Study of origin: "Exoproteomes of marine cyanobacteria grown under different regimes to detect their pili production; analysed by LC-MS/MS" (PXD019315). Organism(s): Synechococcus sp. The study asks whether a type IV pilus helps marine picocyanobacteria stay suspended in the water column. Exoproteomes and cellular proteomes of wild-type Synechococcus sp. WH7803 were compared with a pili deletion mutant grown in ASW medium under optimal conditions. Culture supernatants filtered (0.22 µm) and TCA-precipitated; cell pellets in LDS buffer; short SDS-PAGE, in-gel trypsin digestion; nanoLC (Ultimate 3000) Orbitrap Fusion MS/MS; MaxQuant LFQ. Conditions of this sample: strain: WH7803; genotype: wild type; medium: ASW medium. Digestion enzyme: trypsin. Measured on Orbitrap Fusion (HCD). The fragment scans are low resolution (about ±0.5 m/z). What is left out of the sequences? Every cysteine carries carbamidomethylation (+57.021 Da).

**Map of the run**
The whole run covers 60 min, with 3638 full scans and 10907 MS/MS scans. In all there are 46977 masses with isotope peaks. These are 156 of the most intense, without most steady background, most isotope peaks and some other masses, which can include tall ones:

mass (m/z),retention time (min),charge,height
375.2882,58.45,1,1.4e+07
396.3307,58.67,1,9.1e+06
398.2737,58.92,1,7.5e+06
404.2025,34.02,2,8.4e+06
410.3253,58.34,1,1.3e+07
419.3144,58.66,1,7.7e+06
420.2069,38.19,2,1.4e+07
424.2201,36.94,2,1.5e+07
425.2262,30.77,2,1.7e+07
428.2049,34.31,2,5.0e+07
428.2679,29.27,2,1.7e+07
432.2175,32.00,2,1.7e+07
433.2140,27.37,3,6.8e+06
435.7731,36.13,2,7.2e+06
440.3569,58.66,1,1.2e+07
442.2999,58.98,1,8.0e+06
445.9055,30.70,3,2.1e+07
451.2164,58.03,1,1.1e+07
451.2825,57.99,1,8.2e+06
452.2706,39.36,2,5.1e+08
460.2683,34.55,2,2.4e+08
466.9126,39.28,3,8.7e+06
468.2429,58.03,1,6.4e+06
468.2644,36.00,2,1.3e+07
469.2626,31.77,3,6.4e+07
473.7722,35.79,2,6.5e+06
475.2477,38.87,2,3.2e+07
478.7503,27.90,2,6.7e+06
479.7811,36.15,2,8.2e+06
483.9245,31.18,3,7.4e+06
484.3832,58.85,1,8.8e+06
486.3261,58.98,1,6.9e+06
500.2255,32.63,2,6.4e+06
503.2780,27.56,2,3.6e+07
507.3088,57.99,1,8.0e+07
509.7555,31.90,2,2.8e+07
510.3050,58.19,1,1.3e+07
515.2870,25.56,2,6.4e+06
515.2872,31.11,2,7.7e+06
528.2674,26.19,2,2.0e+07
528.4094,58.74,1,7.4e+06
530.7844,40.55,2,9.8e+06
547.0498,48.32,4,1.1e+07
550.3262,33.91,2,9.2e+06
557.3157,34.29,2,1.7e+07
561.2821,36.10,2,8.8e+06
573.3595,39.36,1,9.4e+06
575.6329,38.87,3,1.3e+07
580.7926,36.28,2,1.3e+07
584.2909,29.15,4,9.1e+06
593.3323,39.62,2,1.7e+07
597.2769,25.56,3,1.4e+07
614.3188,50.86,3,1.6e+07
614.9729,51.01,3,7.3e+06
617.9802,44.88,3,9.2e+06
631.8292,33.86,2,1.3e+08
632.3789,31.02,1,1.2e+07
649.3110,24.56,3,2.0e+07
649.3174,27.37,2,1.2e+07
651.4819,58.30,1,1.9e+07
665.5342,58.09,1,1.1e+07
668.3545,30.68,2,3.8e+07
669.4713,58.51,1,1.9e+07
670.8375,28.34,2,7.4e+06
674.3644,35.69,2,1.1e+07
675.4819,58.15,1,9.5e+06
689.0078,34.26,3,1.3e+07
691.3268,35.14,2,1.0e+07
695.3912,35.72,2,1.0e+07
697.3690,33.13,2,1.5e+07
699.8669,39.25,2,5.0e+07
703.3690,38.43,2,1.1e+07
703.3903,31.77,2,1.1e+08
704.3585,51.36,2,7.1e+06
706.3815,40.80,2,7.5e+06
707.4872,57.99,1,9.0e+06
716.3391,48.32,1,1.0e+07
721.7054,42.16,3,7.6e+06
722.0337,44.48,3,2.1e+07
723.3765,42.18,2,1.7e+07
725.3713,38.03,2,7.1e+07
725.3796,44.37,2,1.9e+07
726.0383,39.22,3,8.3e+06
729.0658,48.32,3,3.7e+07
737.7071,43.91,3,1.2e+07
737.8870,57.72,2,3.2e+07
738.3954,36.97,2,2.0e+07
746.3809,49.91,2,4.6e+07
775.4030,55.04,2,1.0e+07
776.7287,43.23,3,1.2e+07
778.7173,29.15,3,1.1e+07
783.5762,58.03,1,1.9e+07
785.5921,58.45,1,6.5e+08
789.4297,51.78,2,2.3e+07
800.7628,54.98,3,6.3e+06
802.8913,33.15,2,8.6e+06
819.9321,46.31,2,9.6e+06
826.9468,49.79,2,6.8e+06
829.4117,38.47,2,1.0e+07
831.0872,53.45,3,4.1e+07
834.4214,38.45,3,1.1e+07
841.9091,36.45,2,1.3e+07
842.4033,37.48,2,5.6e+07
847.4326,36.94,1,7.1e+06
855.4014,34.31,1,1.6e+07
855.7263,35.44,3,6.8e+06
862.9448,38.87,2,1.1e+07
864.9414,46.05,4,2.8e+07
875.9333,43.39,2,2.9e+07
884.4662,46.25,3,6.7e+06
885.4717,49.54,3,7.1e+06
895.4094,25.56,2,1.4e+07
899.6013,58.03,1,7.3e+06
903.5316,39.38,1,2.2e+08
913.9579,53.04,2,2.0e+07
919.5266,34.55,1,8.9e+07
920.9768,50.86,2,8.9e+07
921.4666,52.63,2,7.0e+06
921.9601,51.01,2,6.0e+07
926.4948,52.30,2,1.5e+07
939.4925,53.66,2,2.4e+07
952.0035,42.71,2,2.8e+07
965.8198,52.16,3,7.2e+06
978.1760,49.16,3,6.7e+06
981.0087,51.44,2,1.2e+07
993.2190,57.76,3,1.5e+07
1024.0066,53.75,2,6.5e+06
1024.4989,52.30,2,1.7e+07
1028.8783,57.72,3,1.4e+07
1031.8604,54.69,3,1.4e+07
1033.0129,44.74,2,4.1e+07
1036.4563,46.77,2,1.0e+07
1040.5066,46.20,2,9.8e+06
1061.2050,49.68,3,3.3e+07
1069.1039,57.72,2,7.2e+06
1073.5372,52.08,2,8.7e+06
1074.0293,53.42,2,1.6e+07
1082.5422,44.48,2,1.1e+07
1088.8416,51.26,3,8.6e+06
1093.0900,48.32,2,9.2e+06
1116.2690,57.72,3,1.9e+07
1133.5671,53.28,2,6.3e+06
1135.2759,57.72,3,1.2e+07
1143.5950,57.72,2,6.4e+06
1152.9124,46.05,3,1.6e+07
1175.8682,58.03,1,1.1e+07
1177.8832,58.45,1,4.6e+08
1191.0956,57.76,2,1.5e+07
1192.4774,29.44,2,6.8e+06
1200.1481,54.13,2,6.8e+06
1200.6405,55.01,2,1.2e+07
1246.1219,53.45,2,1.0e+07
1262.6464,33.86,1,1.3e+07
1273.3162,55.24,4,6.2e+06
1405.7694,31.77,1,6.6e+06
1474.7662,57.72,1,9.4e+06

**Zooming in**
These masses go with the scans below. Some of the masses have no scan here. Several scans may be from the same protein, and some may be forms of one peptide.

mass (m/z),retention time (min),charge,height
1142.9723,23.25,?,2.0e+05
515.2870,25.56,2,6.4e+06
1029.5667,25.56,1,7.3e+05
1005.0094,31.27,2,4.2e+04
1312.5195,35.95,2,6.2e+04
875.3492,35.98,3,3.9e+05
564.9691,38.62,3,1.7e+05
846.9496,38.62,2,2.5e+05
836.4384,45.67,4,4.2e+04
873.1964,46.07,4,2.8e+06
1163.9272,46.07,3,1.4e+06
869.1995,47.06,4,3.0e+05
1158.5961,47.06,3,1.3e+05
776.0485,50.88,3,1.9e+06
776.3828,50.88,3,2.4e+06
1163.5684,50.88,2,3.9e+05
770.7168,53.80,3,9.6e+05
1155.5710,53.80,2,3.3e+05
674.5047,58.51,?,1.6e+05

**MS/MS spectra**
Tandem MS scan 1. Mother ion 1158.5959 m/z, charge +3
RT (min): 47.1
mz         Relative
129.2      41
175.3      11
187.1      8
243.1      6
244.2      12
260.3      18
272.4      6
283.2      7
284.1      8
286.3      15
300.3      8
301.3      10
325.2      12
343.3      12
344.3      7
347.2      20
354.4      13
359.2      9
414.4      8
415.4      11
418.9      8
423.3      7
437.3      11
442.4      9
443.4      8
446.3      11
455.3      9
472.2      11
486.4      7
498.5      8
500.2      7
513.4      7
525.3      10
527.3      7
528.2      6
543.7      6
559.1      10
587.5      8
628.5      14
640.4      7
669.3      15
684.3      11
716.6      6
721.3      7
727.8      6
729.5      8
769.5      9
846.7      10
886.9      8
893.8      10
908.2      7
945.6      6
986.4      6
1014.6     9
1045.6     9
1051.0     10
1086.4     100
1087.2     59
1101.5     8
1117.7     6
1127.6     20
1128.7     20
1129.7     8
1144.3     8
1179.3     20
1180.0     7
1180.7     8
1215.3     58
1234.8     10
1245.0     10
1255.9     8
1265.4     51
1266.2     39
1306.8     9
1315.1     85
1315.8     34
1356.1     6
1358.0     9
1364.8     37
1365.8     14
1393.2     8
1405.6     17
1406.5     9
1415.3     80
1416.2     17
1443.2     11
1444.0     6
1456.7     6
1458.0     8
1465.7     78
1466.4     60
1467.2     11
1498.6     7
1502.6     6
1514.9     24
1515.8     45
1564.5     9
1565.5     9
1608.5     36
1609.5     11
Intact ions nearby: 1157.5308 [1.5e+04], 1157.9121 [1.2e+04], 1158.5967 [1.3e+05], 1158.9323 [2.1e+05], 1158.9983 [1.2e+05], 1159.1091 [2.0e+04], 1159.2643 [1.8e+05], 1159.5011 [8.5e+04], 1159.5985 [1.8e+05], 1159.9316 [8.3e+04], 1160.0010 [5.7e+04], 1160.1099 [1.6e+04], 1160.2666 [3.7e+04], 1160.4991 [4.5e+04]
Top candidate: MKSVVTTVVTAADAAGRFPSQNDLEAVQGNIQR, 90%
Source protein: Bleomycin hydrolase (C7K08_00675, A0A2P7EI84, Synechococcus lacustris)
Marked peaks:
m/z 175.3: y1
m/z 587.5: y5
m/z 1014.6: y9
m/z 1127.6: y10
m/z 1086.4: y20^2+
m/z 1179.3: y22^2+
m/z 1265.4: y24^2+
m/z 1315.1: y25^2+
m/z 1465.7: y28^2+
m/z 1514.9: y29^2+
m/z 1564.5: y30^2+
m/z 260.3: b2
m/z 347.2: b3
m/z 446.3: b4
m/z 945.6: b9
m/z 1117.7: b11
m/z 1502.6: b16
m/z 513.4: y4-17
m/z 243.1: b2-17
m/z 527.3: b5-18
m/z 628.5: b6-18
m/z 729.5: b7-18

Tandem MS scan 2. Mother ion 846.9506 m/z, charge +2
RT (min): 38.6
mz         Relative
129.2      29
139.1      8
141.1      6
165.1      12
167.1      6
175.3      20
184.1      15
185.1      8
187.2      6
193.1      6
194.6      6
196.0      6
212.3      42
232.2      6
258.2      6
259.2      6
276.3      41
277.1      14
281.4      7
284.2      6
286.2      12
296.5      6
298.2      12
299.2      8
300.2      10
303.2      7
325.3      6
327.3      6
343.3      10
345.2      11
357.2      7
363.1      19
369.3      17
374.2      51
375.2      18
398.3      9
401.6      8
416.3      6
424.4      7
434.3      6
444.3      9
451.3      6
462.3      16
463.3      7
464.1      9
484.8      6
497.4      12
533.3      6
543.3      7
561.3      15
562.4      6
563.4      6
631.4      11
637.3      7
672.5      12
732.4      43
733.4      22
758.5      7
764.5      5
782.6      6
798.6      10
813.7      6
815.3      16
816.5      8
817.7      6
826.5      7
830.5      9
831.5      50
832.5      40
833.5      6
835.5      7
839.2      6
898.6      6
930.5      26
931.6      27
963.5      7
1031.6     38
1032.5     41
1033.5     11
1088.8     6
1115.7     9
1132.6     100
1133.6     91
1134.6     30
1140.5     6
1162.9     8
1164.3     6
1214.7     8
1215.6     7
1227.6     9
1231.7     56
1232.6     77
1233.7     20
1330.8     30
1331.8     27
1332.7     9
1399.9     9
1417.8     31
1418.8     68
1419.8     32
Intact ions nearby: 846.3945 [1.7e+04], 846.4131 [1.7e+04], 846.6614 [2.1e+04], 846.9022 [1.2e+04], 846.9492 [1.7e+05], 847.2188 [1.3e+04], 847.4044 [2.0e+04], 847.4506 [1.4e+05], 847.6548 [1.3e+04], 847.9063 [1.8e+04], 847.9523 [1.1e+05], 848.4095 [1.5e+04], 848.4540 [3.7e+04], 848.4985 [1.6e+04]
Top candidate: M(ox)KSVVTTVVTAADAAGR, 99%
Source protein: Bleomycin hydrolase (C7K08_00675, A0A2P7EI84, Synechococcus lacustris)
Marked peaks:
m/z 175.3: y1
m/z 232.2: y2
m/z 303.2: y3
m/z 374.2: y4
m/z 631.4: y7
m/z 732.4: y8
m/z 831.5: y9
m/z 416.3: y9^2+
m/z 930.5: y10
m/z 1031.6: y11
m/z 1132.6: y12
m/z 1231.7: y13
m/z 1330.8: y14
m/z 1417.8: y15
m/z 276.3: b2
m/z 363.1: b3
m/z 462.3: b4
m/z 561.3: b5
m/z 286.2: y3-17
m/z 357.2: y4-17
m/z 1214.7: y13-17
m/z 258.2: b2-18
m/z 345.2: b3-18
m/z 444.3: b4-18
m/z 1115.7: b11-18
m/z 434.3: a4
m/z 533.3: a5
m/z 375.2: y4 M+1
m/z 463.3: b4 M+1
m/z 562.4: b5 M+1
m/z 733.4: y8 M+1
m/z 1215.6: y13-17 M+1
m/z 1331.8: y14 M+1

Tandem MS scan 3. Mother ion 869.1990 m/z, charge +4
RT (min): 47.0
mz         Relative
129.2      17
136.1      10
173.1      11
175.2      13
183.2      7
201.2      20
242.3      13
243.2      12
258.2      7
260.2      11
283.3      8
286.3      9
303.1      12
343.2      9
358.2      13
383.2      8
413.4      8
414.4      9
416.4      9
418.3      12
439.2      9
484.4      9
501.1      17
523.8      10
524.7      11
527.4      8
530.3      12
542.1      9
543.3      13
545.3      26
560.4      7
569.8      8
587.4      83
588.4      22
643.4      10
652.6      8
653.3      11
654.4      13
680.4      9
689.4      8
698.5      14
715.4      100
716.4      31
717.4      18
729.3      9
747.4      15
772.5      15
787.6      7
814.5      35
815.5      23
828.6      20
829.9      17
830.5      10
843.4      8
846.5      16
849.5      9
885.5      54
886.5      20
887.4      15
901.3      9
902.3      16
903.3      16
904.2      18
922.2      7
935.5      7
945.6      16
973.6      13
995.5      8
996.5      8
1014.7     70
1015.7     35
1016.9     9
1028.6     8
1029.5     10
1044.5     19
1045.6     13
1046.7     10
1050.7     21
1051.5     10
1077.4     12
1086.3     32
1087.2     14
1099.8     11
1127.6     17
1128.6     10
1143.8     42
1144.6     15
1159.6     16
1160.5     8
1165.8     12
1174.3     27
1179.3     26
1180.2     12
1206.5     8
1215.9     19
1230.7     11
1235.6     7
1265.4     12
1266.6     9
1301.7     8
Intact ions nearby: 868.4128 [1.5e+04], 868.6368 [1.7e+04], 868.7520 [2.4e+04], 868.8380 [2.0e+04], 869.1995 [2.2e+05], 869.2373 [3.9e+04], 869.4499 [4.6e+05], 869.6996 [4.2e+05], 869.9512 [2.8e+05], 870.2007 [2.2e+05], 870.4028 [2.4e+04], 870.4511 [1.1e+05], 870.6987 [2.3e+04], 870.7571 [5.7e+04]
Same neutral mass as scan 1, at another charge and at about the same time. Recurring here: scan 1's b9, y1, y5, y9, y10, y20^2+, y22^2+ and y24^2+.
Top candidate: MKSVVTTVVTAADAAGRFPSQNDLEAVQGNIQR, 99%
Source protein: Bleomycin hydrolase (C7K08_00675, A0A2P7EI84, Synechococcus lacustris)
Marked peaks:
m/z 175.2: y1
m/z 303.1: y2
m/z 416.4: y3
m/z 530.3: y4
m/z 587.4: y5
m/z 715.4: y6
m/z 814.5: y7
m/z 885.5: y8
m/z 1014.7: y9
m/z 1127.6: y10
m/z 1086.3: y20^2+
m/z 1143.8: y21^2+
m/z 1179.3: y22^2+
m/z 1265.4: y24^2+
m/z 260.2: b2
m/z 545.3: b5
m/z 747.4: b7
m/z 846.5: b8
m/z 945.6: b9
m/z 829.9: b17^2+
m/z 995.5: b20^2+
m/z 1174.3: b23^2+
m/z 1230.7: b24^2+
m/z 996.5: y9-18
m/z 527.4: b5-18
m/z 1028.6: b10-18
m/z 1050.7: y19^2+ or b21-18^2+
m/z 588.4: y5 M+1
m/z 716.4: y6 M+1
m/z 815.5: y7 M+1
m/z 886.5: y8 M+1
m/z 1015.7: y9 M+1
m/z 1128.6: y10 M+1

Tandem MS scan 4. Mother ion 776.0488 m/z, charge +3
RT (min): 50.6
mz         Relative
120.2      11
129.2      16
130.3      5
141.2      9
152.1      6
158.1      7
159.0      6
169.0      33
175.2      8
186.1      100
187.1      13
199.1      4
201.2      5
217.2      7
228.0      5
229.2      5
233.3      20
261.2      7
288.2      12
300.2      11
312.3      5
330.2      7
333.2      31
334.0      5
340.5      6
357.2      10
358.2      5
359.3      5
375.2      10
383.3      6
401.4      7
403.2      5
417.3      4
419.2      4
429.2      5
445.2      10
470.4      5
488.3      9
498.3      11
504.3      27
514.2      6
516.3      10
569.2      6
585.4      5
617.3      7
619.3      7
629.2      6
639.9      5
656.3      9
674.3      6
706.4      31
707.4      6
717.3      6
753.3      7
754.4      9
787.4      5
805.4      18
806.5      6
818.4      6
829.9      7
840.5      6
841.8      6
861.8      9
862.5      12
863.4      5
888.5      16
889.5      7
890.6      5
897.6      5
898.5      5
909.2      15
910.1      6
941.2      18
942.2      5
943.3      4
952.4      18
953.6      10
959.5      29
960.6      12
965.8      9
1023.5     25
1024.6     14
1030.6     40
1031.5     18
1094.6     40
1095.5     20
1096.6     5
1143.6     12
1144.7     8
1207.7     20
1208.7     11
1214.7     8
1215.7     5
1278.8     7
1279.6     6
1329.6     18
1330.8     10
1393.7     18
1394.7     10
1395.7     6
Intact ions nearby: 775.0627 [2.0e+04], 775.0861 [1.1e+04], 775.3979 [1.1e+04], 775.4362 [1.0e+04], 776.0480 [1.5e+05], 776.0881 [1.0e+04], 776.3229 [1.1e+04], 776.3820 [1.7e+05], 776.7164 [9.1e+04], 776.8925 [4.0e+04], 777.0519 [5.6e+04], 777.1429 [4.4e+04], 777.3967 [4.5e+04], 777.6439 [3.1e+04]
Top candidate: GQFISASEIDALAAM(ox)VSDSNKR, 99%
Marked peaks:
m/z 175.2: y1
m/z 152.1: y2^2+
m/z 417.3: y3
m/z 504.3: y4
m/z 619.3: y5
m/z 706.4: y6
m/z 805.4: y7
m/z 952.4: y8
m/z 1023.5: y9
m/z 1094.6: y10
m/z 1207.7: y11
m/z 1278.8: y12
m/z 639.9: y12^2+
m/z 1393.7: y13
m/z 818.4: y15^2+
m/z 861.8: y16^2+
m/z 897.6: y17^2+
m/z 941.2: y18^2+
m/z 186.1: b2
m/z 333.2: b3
m/z 787.4: y7-18
m/z 888.5: y17-18^2+
m/z 169.0: b2-17
m/z 429.2: b4-17
m/z 516.3: b5-17
m/z 1030.6: b10-18
m/z 120.2: imm(F)
m/z 707.4: y6 M+1
m/z 806.5: y7 M+1
m/z 953.6: y8 M+1
m/z 1024.6: y9 M+1
m/z 1095.5: y10 M+1
m/z 1208.7: y11 M+1
m/z 1279.6: y12 M+1
m/z 1394.7: y13 M+1

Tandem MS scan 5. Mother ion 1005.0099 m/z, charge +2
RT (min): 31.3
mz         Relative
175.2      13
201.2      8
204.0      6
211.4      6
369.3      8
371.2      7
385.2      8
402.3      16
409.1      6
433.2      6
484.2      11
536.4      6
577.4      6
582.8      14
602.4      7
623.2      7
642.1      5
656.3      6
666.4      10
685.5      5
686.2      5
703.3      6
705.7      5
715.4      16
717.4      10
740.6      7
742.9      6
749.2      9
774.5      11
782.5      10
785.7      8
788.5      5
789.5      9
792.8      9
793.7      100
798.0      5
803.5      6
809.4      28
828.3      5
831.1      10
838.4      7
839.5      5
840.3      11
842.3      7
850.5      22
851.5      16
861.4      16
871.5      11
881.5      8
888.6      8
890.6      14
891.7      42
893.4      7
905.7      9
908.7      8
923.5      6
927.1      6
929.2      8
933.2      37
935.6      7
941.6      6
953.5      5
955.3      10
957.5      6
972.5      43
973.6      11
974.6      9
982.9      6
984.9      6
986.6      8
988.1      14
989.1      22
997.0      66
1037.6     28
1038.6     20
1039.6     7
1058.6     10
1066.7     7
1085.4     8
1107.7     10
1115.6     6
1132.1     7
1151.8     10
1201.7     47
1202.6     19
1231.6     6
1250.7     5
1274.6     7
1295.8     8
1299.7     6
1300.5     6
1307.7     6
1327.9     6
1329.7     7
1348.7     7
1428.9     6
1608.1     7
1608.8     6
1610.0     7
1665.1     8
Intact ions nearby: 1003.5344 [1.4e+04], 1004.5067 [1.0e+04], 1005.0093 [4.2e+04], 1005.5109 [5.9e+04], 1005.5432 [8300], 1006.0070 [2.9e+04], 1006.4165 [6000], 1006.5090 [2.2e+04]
Top candidate: HGDDLRNTKQEIAEINR, 75%
Source protein: Keratin, type II cytoskeletal 6A (KRT6A, P02538, Homo sapiens) (or a close relative), a common contaminant, if the peptide is right
Marked peaks:
m/z 175.2: y1
m/z 402.3: y3
m/z 602.4: y5
m/z 715.4: y6
m/z 972.5: y8
m/z 1201.7: y10
m/z 792.8: y13^2+
m/z 850.5: y14^2+
m/z 1037.6: b9
m/z 385.2: y3-17
m/z 666.4: a6
m/z 881.5: a8
m/z 973.6: y8 M+1
m/z 1038.6: b9 M+1
m/z 1202.6: y10 M+1

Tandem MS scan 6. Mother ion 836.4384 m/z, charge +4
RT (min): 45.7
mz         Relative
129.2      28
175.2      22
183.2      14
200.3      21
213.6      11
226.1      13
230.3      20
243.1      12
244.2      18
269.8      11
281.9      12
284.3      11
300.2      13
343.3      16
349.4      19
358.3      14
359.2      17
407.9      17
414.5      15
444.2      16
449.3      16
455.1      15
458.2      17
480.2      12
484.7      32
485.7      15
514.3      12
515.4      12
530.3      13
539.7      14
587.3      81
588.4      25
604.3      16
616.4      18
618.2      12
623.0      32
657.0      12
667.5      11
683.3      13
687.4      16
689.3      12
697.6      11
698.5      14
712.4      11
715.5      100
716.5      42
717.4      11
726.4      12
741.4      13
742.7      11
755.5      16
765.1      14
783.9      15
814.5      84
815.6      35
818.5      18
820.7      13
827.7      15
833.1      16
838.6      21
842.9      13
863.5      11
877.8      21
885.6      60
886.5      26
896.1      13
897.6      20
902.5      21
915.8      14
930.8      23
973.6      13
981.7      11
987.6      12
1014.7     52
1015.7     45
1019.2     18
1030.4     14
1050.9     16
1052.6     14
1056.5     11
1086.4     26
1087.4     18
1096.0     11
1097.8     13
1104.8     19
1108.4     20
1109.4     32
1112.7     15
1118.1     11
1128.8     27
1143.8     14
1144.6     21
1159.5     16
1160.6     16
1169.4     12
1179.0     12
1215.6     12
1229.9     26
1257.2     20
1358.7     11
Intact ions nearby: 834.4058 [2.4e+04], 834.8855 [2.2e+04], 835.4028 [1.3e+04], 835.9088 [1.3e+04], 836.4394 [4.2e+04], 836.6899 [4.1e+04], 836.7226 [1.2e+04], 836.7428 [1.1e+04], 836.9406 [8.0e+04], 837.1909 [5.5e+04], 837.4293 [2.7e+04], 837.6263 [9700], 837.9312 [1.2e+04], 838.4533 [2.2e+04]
Relative to scan 1, this peptide measures about 131.04 Da lighter. Shared peaks include that scan's y1, y5 and y9.
Top candidate: KSVVTTVVTAADAAGRFPSQNDLEAVQGNIQR, 99%
Source protein: Bleomycin hydrolase (C7K08_00675, A0A2P7EI84, Synechococcus lacustris)
Marked peaks:
m/z 175.2: y1
m/z 530.3: y4
m/z 587.3: y5
m/z 885.6: y8
m/z 1014.7: y9
m/z 1143.8: y21^2+
m/z 515.4: b5
m/z 616.4: b6
m/z 1229.9: b24^2+
m/z 897.6: b9-18
m/z 358.3: b7^2+ or y6^2+
m/z 407.9: b8^2+ or y7^2+
m/z 715.5: b7 or y6
m/z 814.5: y7 or b8
m/z 588.4: y5 M+1
m/z 886.5: y8 M+1

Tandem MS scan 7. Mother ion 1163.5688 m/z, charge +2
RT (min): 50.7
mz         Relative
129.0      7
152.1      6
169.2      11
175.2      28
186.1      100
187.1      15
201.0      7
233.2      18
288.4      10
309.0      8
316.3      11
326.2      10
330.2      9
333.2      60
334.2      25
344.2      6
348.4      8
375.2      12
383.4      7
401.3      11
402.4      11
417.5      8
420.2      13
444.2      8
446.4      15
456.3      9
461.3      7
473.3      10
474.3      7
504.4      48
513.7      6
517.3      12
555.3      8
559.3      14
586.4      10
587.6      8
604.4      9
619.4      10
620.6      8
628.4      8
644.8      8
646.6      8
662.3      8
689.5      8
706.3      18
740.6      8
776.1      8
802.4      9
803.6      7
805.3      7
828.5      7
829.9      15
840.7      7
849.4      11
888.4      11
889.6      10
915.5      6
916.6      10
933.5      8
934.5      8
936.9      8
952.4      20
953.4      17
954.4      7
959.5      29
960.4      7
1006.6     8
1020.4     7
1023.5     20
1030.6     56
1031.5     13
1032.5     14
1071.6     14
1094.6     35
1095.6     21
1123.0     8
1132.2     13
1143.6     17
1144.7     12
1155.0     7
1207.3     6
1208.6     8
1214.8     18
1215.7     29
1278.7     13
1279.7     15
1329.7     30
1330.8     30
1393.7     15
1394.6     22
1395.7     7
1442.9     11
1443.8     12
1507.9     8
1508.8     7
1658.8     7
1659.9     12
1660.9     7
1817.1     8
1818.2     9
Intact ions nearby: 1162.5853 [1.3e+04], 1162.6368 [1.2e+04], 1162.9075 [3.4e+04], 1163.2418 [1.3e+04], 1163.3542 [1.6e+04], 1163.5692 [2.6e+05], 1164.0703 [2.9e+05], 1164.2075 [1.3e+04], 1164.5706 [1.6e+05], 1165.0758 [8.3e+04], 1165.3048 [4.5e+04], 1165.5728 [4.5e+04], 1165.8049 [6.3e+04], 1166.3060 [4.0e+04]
Same neutral mass as scan 4, in a different charge state and at about the same time. The peaks in common include scan 4's y5, y6, y7, y8, y9, y10, y12 and y13.
Top candidate: GQFISASEIDALAAM(ox)VSDSNKR, 99%
Marked peaks:
m/z 175.2: y1
m/z 417.5: y3
m/z 504.4: y4
m/z 619.4: y5
m/z 706.3: y6
m/z 805.3: y7
m/z 952.4: y8
m/z 1023.5: y9
m/z 1094.6: y10
m/z 1278.7: y12
m/z 1393.7: y13
m/z 186.1: b2
m/z 333.2: b3
m/z 446.4: b4
m/z 604.4: b6
m/z 933.5: b9
m/z 934.5: y8-18
m/z 1006.6: y9-17
m/z 169.2: b2-17
m/z 316.3: b3-17
m/z 586.4: b6-18
m/z 802.4: b8-18
m/z 915.5: b9-18
m/z 916.6: b9-17
m/z 1030.6: b10-18
m/z 1214.8: b12-18
m/z 1215.7: b12-17
m/z 1020.4: a10
m/z 1095.6: y10 M+1

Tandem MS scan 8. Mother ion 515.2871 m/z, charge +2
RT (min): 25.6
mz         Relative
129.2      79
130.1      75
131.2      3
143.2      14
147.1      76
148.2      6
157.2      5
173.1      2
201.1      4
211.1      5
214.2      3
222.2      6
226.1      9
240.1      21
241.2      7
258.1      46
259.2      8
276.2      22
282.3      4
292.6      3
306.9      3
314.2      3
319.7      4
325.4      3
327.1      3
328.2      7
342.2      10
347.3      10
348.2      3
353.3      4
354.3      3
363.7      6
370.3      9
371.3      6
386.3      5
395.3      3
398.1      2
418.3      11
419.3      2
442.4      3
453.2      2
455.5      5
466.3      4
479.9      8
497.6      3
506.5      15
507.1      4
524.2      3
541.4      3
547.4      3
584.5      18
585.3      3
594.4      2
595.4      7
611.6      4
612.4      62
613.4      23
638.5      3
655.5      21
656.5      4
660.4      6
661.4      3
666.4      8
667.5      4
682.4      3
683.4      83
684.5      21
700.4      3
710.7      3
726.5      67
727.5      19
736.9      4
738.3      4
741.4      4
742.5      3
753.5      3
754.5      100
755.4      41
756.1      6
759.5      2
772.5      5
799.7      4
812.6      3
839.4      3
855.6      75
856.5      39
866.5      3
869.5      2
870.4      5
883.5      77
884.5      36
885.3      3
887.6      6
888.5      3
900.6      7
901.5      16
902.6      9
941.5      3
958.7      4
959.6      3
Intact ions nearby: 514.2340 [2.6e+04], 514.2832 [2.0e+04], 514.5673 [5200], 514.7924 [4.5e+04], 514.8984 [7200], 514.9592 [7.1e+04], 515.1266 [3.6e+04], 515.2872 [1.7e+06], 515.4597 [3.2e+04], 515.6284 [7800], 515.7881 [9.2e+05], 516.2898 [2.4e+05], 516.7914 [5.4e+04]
Top candidate: AAARLEAAEK, 99%
Source protein: Bleomycin hydrolase (C7K08_00675, A0A2P7EI84, Synechococcus lacustris)
Marked peaks:
m/z 147.1: y1
m/z 276.2: y2
m/z 347.3: y3
m/z 418.3: y4
m/z 547.4: y5
m/z 660.4: y6
m/z 887.6: y8
m/z 958.7: y9
m/z 143.2: b2
m/z 214.2: b3
m/z 370.3: b4
m/z 612.4: b6
m/z 683.4: b7
m/z 754.5: b8
m/z 883.5: b9
m/z 129.2: y1-18
m/z 353.3: b4-17
m/z 466.3: b5-17
m/z 594.4: b6-18
m/z 595.4: b6-17
m/z 666.4: b7-17
m/z 866.5: b9-17
m/z 342.2: a4
m/z 506.5: parent-18^2+
m/z 419.3: y4 M+1
m/z 613.4: b6 M+1
m/z 661.4: y6 M+1
m/z 667.5: b7-17 M+1
m/z 684.5: b7 M+1
m/z 755.4: b8 M+1
m/z 884.5: b9 M+1
m/z 888.5: y8 M+1
m/z 959.6: y9 M+1

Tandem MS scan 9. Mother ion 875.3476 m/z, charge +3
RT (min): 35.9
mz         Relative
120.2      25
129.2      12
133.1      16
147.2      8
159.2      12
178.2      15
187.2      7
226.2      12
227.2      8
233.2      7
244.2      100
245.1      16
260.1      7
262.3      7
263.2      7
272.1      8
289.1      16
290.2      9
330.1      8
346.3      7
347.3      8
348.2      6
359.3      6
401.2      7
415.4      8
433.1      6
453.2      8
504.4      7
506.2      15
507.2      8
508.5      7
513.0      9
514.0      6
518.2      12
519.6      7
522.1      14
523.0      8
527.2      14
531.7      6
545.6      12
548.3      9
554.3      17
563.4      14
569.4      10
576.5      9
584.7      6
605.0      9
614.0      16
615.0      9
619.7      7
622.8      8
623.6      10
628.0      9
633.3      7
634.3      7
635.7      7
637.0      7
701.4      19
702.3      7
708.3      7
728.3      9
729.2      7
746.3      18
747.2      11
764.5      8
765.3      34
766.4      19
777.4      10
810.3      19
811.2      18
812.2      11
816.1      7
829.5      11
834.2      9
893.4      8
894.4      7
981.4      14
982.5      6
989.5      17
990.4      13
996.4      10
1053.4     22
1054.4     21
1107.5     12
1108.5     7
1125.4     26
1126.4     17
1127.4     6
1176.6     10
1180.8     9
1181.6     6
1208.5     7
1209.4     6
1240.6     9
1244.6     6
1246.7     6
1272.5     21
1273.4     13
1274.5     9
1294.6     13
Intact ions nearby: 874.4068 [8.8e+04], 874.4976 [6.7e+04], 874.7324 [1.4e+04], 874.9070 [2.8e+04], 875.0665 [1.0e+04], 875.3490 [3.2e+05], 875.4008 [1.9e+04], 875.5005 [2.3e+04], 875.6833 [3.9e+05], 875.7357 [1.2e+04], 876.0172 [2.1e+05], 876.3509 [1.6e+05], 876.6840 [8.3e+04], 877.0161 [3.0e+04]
Top candidate: SDCEERGM(ox)GSFLSVCQGSDM(ox)DPK, 99%
Marked peaks:
m/z 147.2: y1
m/z 244.2: y2
m/z 359.3: y3
m/z 506.2: y4
m/z 708.3: y6
m/z 765.3: y7
m/z 893.4: y8
m/z 1053.4: y9
m/z 527.2: y9^2+
m/z 834.2: b7
m/z 981.4: b8
m/z 1125.4: b10
m/z 563.4: b10^2+
m/z 1272.5: b11
m/z 226.2: y2-18
m/z 628.0: b11-18^2+
m/z 777.4: b6 or b14-18^2+
m/z 120.2: imm(F)
m/z 766.4: y7 M+1
m/z 982.5: b8 M+1
m/z 1126.4: b10 M+1
m/z 1273.4: b11 M+1

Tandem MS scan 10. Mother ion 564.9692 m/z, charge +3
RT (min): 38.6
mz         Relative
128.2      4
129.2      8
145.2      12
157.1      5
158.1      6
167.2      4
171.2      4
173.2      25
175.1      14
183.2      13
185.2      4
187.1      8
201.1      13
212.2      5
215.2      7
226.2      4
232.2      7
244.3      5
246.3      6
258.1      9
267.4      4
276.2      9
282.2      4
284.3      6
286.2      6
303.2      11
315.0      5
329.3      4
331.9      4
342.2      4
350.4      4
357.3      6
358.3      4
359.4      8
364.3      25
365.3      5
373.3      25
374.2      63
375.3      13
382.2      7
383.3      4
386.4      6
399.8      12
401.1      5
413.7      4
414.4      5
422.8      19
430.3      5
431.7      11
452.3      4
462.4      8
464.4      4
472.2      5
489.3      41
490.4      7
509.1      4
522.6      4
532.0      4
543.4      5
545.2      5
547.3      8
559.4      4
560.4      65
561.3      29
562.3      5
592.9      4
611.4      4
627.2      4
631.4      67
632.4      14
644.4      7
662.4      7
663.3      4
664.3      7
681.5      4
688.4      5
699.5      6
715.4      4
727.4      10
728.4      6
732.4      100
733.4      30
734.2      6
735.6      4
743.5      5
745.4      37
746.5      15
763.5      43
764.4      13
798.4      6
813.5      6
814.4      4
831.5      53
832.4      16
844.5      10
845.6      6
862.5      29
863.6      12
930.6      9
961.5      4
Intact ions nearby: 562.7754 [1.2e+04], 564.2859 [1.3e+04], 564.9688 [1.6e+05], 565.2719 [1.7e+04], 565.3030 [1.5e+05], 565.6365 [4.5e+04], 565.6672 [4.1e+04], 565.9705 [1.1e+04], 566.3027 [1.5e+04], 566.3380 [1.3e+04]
The same neutral mass as scan 2, in a different charge state and at about the same time. Shared peaks include that scan's y1, y2, y3, y4, y7, y8, y9 and y10.
Top candidate: M(ox)KSVVTTVVTAADAAGR, 98%
Source protein: Bleomycin hydrolase (C7K08_00675, A0A2P7EI84, Synechococcus lacustris)
Marked peaks:
m/z 175.1: y1
m/z 232.2: y2
m/z 303.2: y3
m/z 374.2: y4
m/z 489.3: y5
m/z 560.4: y6
m/z 631.4: y7
m/z 732.4: y8
m/z 831.5: y9
m/z 930.6: y10
m/z 276.2: b2
m/z 462.4: b4
m/z 662.4: b6
m/z 763.5: b7
m/z 862.5: b8
m/z 431.7: b8^2+
m/z 961.5: b9
m/z 157.1: y1-18
m/z 158.1: y1-17
m/z 215.2: y2-17
m/z 258.1: b2-18
m/z 644.4: b6-18
m/z 745.4: b7-18
m/z 844.5: b8-18
m/z 422.8: b8-18^2+
m/z 375.3: y4 M+1
m/z 490.4: y5 M+1
m/z 632.4: y7 M+1
m/z 733.4: y8 M+1
m/z 746.5: b7-18 M+1
m/z 764.4: b7 M+1
m/z 832.4: y9 M+1
m/z 845.6: b8-18 M+1
m/z 863.6: b8 M+1

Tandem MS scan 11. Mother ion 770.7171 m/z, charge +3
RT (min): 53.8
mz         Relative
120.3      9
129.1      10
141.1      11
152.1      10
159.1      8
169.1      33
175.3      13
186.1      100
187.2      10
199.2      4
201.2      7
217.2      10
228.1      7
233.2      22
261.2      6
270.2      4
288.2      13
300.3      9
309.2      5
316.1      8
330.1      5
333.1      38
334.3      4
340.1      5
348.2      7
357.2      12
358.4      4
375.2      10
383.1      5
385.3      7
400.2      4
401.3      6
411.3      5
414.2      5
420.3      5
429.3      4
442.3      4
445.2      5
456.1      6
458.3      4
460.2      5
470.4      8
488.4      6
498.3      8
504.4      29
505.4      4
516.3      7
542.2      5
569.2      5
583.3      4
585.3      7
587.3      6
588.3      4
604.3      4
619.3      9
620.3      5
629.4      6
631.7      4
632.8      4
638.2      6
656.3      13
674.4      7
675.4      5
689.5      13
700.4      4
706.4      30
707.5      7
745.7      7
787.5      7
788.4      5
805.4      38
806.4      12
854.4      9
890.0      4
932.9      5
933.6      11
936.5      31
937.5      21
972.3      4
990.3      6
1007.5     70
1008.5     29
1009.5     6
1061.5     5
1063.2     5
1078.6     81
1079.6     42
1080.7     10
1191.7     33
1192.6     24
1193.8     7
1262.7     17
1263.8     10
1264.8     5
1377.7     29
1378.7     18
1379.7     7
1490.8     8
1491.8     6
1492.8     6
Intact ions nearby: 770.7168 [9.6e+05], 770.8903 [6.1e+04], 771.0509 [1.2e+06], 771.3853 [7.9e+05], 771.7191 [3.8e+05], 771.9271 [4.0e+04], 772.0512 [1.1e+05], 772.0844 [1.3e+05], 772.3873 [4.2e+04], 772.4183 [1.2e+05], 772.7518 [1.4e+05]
Compared with scan 7, the neutral mass is about 15.99 Da lighter. Shared peaks include that scan's b2, b3, b6, y1, y5, y6 and y7. Moved by the same mass: that scan's y8 to 936.5, y9 to 1007.5, y10 to 1078.6, y12 to 1262.7, y13 to 1377.7.
Top candidate: GQFISASEIDALAAMVSDSNKR, 99%
Marked peaks:
m/z 175.3: y1
m/z 152.1: y2^2+
m/z 619.3: y5
m/z 706.4: y6
m/z 805.4: y7
m/z 936.5: y8
m/z 1007.5: y9
m/z 1078.6: y10
m/z 1191.7: y11
m/z 1262.7: y12
m/z 1377.7: y13
m/z 689.5: y13^2+
m/z 1490.8: y14
m/z 854.4: y16^2+
m/z 1063.2: y20^2+
m/z 186.1: b2
m/z 333.1: b3
m/z 604.3: b6
m/z 787.5: y7-18
m/z 1061.5: y10-17
m/z 169.1: b2-17
m/z 429.3: b4-17
m/z 516.3: b5-17
m/z 674.4: b7-17
m/z 504.4: y4 or y9^2+
m/z 120.3: imm(F)
m/z 620.3: y5 M+1
m/z 707.5: y6 M+1
m/z 806.4: y7 M+1
m/z 937.5: y8 M+1
m/z 1008.5: y9 M+1
m/z 1079.6: y10 M+1
m/z 1192.6: y11 M+1
m/z 1263.8: y12 M+1
m/z 1378.7: y13 M+1
m/z 1491.8: y14 M+1

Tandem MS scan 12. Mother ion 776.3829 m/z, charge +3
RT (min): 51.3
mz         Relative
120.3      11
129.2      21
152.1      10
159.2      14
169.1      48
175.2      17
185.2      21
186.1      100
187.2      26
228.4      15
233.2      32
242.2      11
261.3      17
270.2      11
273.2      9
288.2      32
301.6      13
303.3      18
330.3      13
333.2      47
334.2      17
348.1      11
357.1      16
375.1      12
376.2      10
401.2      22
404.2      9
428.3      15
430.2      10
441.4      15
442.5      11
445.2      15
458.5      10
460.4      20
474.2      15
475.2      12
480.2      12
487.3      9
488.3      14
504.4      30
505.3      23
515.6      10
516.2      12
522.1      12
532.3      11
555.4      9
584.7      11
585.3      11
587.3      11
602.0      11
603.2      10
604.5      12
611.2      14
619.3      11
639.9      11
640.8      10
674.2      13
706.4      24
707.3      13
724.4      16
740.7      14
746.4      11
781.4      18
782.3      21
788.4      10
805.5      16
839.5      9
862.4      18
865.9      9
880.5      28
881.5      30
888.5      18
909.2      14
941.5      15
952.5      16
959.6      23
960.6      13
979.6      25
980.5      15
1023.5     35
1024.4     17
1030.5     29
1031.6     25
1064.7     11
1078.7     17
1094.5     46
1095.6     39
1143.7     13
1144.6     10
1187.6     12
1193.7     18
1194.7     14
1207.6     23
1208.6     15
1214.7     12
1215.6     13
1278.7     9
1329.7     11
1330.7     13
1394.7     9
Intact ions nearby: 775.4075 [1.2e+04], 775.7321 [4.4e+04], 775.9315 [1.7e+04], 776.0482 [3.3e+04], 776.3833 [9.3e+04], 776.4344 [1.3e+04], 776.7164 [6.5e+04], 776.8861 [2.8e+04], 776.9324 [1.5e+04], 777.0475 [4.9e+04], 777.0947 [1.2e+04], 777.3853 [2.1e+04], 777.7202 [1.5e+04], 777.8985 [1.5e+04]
Top candidate: GQFISASEIDALAAM(ox)VSDSNKR with an M+1 precursor, 99%
Marked peaks:
m/z 175.2: y1
m/z 303.3: y2
m/z 152.1: y2^2+
m/z 504.4: y4
m/z 619.3: y5
m/z 706.4: y6
m/z 805.5: y7
m/z 952.5: y8
m/z 1023.5: y9
m/z 1094.5: y10
m/z 1207.6: y11
m/z 604.5: y11^2+
m/z 1278.7: y12
m/z 639.9: y12^2+
m/z 862.4: y16^2+
m/z 186.1: b2
m/z 333.2: b3
m/z 487.3: y4-17
m/z 788.4: y7-17
m/z 169.1: b2-17
m/z 428.3: b4-18
m/z 516.2: b5-17
m/z 587.3: b6-17
m/z 1030.5: b10-18
m/z 1214.7: b12-18
m/z 707.3: y6 M+1
m/z 1024.4: y9 M+1
m/z 1095.6: y10 M+1
m/z 1208.6: y11 M+1

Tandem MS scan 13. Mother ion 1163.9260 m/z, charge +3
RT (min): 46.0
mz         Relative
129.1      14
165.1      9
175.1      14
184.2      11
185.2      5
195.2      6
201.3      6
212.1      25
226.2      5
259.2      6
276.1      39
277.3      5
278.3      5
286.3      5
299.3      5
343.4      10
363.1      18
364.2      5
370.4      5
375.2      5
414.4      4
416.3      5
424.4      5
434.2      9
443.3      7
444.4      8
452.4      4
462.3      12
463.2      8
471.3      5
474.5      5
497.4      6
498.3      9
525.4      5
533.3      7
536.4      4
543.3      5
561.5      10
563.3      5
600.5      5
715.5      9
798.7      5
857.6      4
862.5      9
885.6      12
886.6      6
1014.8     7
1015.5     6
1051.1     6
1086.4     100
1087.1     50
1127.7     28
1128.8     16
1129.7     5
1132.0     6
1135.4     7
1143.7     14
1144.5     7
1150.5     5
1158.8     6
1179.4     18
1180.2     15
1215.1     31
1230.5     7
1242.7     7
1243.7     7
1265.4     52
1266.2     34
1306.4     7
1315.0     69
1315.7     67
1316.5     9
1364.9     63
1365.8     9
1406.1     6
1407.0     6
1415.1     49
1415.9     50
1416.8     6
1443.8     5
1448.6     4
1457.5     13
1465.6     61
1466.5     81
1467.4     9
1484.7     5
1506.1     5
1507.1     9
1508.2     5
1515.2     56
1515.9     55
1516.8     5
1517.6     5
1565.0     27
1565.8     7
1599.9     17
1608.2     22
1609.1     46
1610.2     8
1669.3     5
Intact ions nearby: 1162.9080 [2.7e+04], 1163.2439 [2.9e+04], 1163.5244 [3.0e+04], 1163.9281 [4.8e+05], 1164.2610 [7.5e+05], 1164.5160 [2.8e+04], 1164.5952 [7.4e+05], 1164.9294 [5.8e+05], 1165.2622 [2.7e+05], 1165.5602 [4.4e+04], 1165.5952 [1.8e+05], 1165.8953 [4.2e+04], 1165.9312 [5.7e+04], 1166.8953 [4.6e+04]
Against scan 3, this peptide measures about 15.99 Da heavier. The peaks in common include that scan's y3, y6, y8, y10, y20^2+, y21^2+, y22^2+ and y24^2+. Shifted by that mass: that scan's b2 to 276.1, b5 to 561.5, b8 to 862.5.
Top candidate: M(ox)KSVVTTVVTAADAAGRFPSQNDLEAVQGNIQR, 99%
Source protein: Bleomycin hydrolase (C7K08_00675, A0A2P7EI84, Synechococcus lacustris)
Marked peaks:
m/z 175.1: y1
m/z 416.3: y3
m/z 715.5: y6
m/z 885.6: y8
m/z 443.3: y8^2+
m/z 1127.7: y10
m/z 1242.7: y11
m/z 1484.7: y13
m/z 1086.4: y20^2+
m/z 1143.7: y21^2+
m/z 1179.4: y22^2+
m/z 1265.4: y24^2+
m/z 1315.0: y25^2+
m/z 1415.1: y27^2+
m/z 1465.6: y28^2+
m/z 1515.2: y29^2+
m/z 1608.2: y31^2+
m/z 276.1: b2
m/z 363.1: b3
m/z 462.3: b4
m/z 561.5: b5
m/z 862.5: b8
m/z 259.2: b2-17
m/z 543.3: b5-18
m/z 533.3: a5
m/z 364.2: b3 M+1
m/z 886.6: y8 M+1
m/z 1128.8: y10 M+1

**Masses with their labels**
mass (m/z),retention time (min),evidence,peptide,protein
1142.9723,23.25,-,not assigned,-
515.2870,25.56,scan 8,AAARLEAAEK,Bleomycin hydrolase (A0A2P7EI84)
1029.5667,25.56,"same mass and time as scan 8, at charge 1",AAARLEAAEK,Bleomycin hydrolase (A0A2P7EI84)
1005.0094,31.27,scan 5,HGDDLRNTKQEIAEINR (uncertain),"KRT6A of Homo sapiens (or a close relative), a contaminant, if the peptide is right"
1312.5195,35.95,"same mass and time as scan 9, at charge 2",SDCEERGM(ox)GSFLSVCQGSDM(ox)DPK,-
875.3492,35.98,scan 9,SDCEERGM(ox)GSFLSVCQGSDM(ox)DPK,-
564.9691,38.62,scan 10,M(ox)KSVVTTVVTAADAAGR,Bleomycin hydrolase (A0A2P7EI84)
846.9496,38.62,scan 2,M(ox)KSVVTTVVTAADAAGR,Bleomycin hydrolase (A0A2P7EI84)
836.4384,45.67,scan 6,KSVVTTVVTAADAAGRFPSQNDLEAVQGNIQR,Bleomycin hydrolase (A0A2P7EI84)
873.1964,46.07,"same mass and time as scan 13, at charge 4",M(ox)KSVVTTVVTAADAAGRFPSQNDLEAVQGNIQR,Bleomycin hydrolase (A0A2P7EI84)
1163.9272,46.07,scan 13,M(ox)KSVVTTVVTAADAAGRFPSQNDLEAVQGNIQR,Bleomycin hydrolase (A0A2P7EI84)
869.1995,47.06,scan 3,MKSVVTTVVTAADAAGRFPSQNDLEAVQGNIQR,Bleomycin hydrolase (A0A2P7EI84)
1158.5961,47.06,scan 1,MKSVVTTVVTAADAAGRFPSQNDLEAVQGNIQR,Bleomycin hydrolase (A0A2P7EI84)
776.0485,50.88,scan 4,GQFISASEIDALAAM(ox)VSDSNKR,-
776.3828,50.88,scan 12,GQFISASEIDALAAM(ox)VSDSNKR with an M+1 precursor,-
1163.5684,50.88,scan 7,GQFISASEIDALAAM(ox)VSDSNKR,-
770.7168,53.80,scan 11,GQFISASEIDALAAMVSDSNKR,-
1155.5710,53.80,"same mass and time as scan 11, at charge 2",GQFISASEIDALAAMVSDSNKR,-
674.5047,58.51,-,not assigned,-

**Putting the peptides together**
- Scans 1, 2, 3, 6, 8, 10 and 13: 4 peptides of Bleomycin hydrolase (C7K08_00675, A0A2P7EI84, Synechococcus lacustris). These scans cover residues 1-43 of its 164 residues.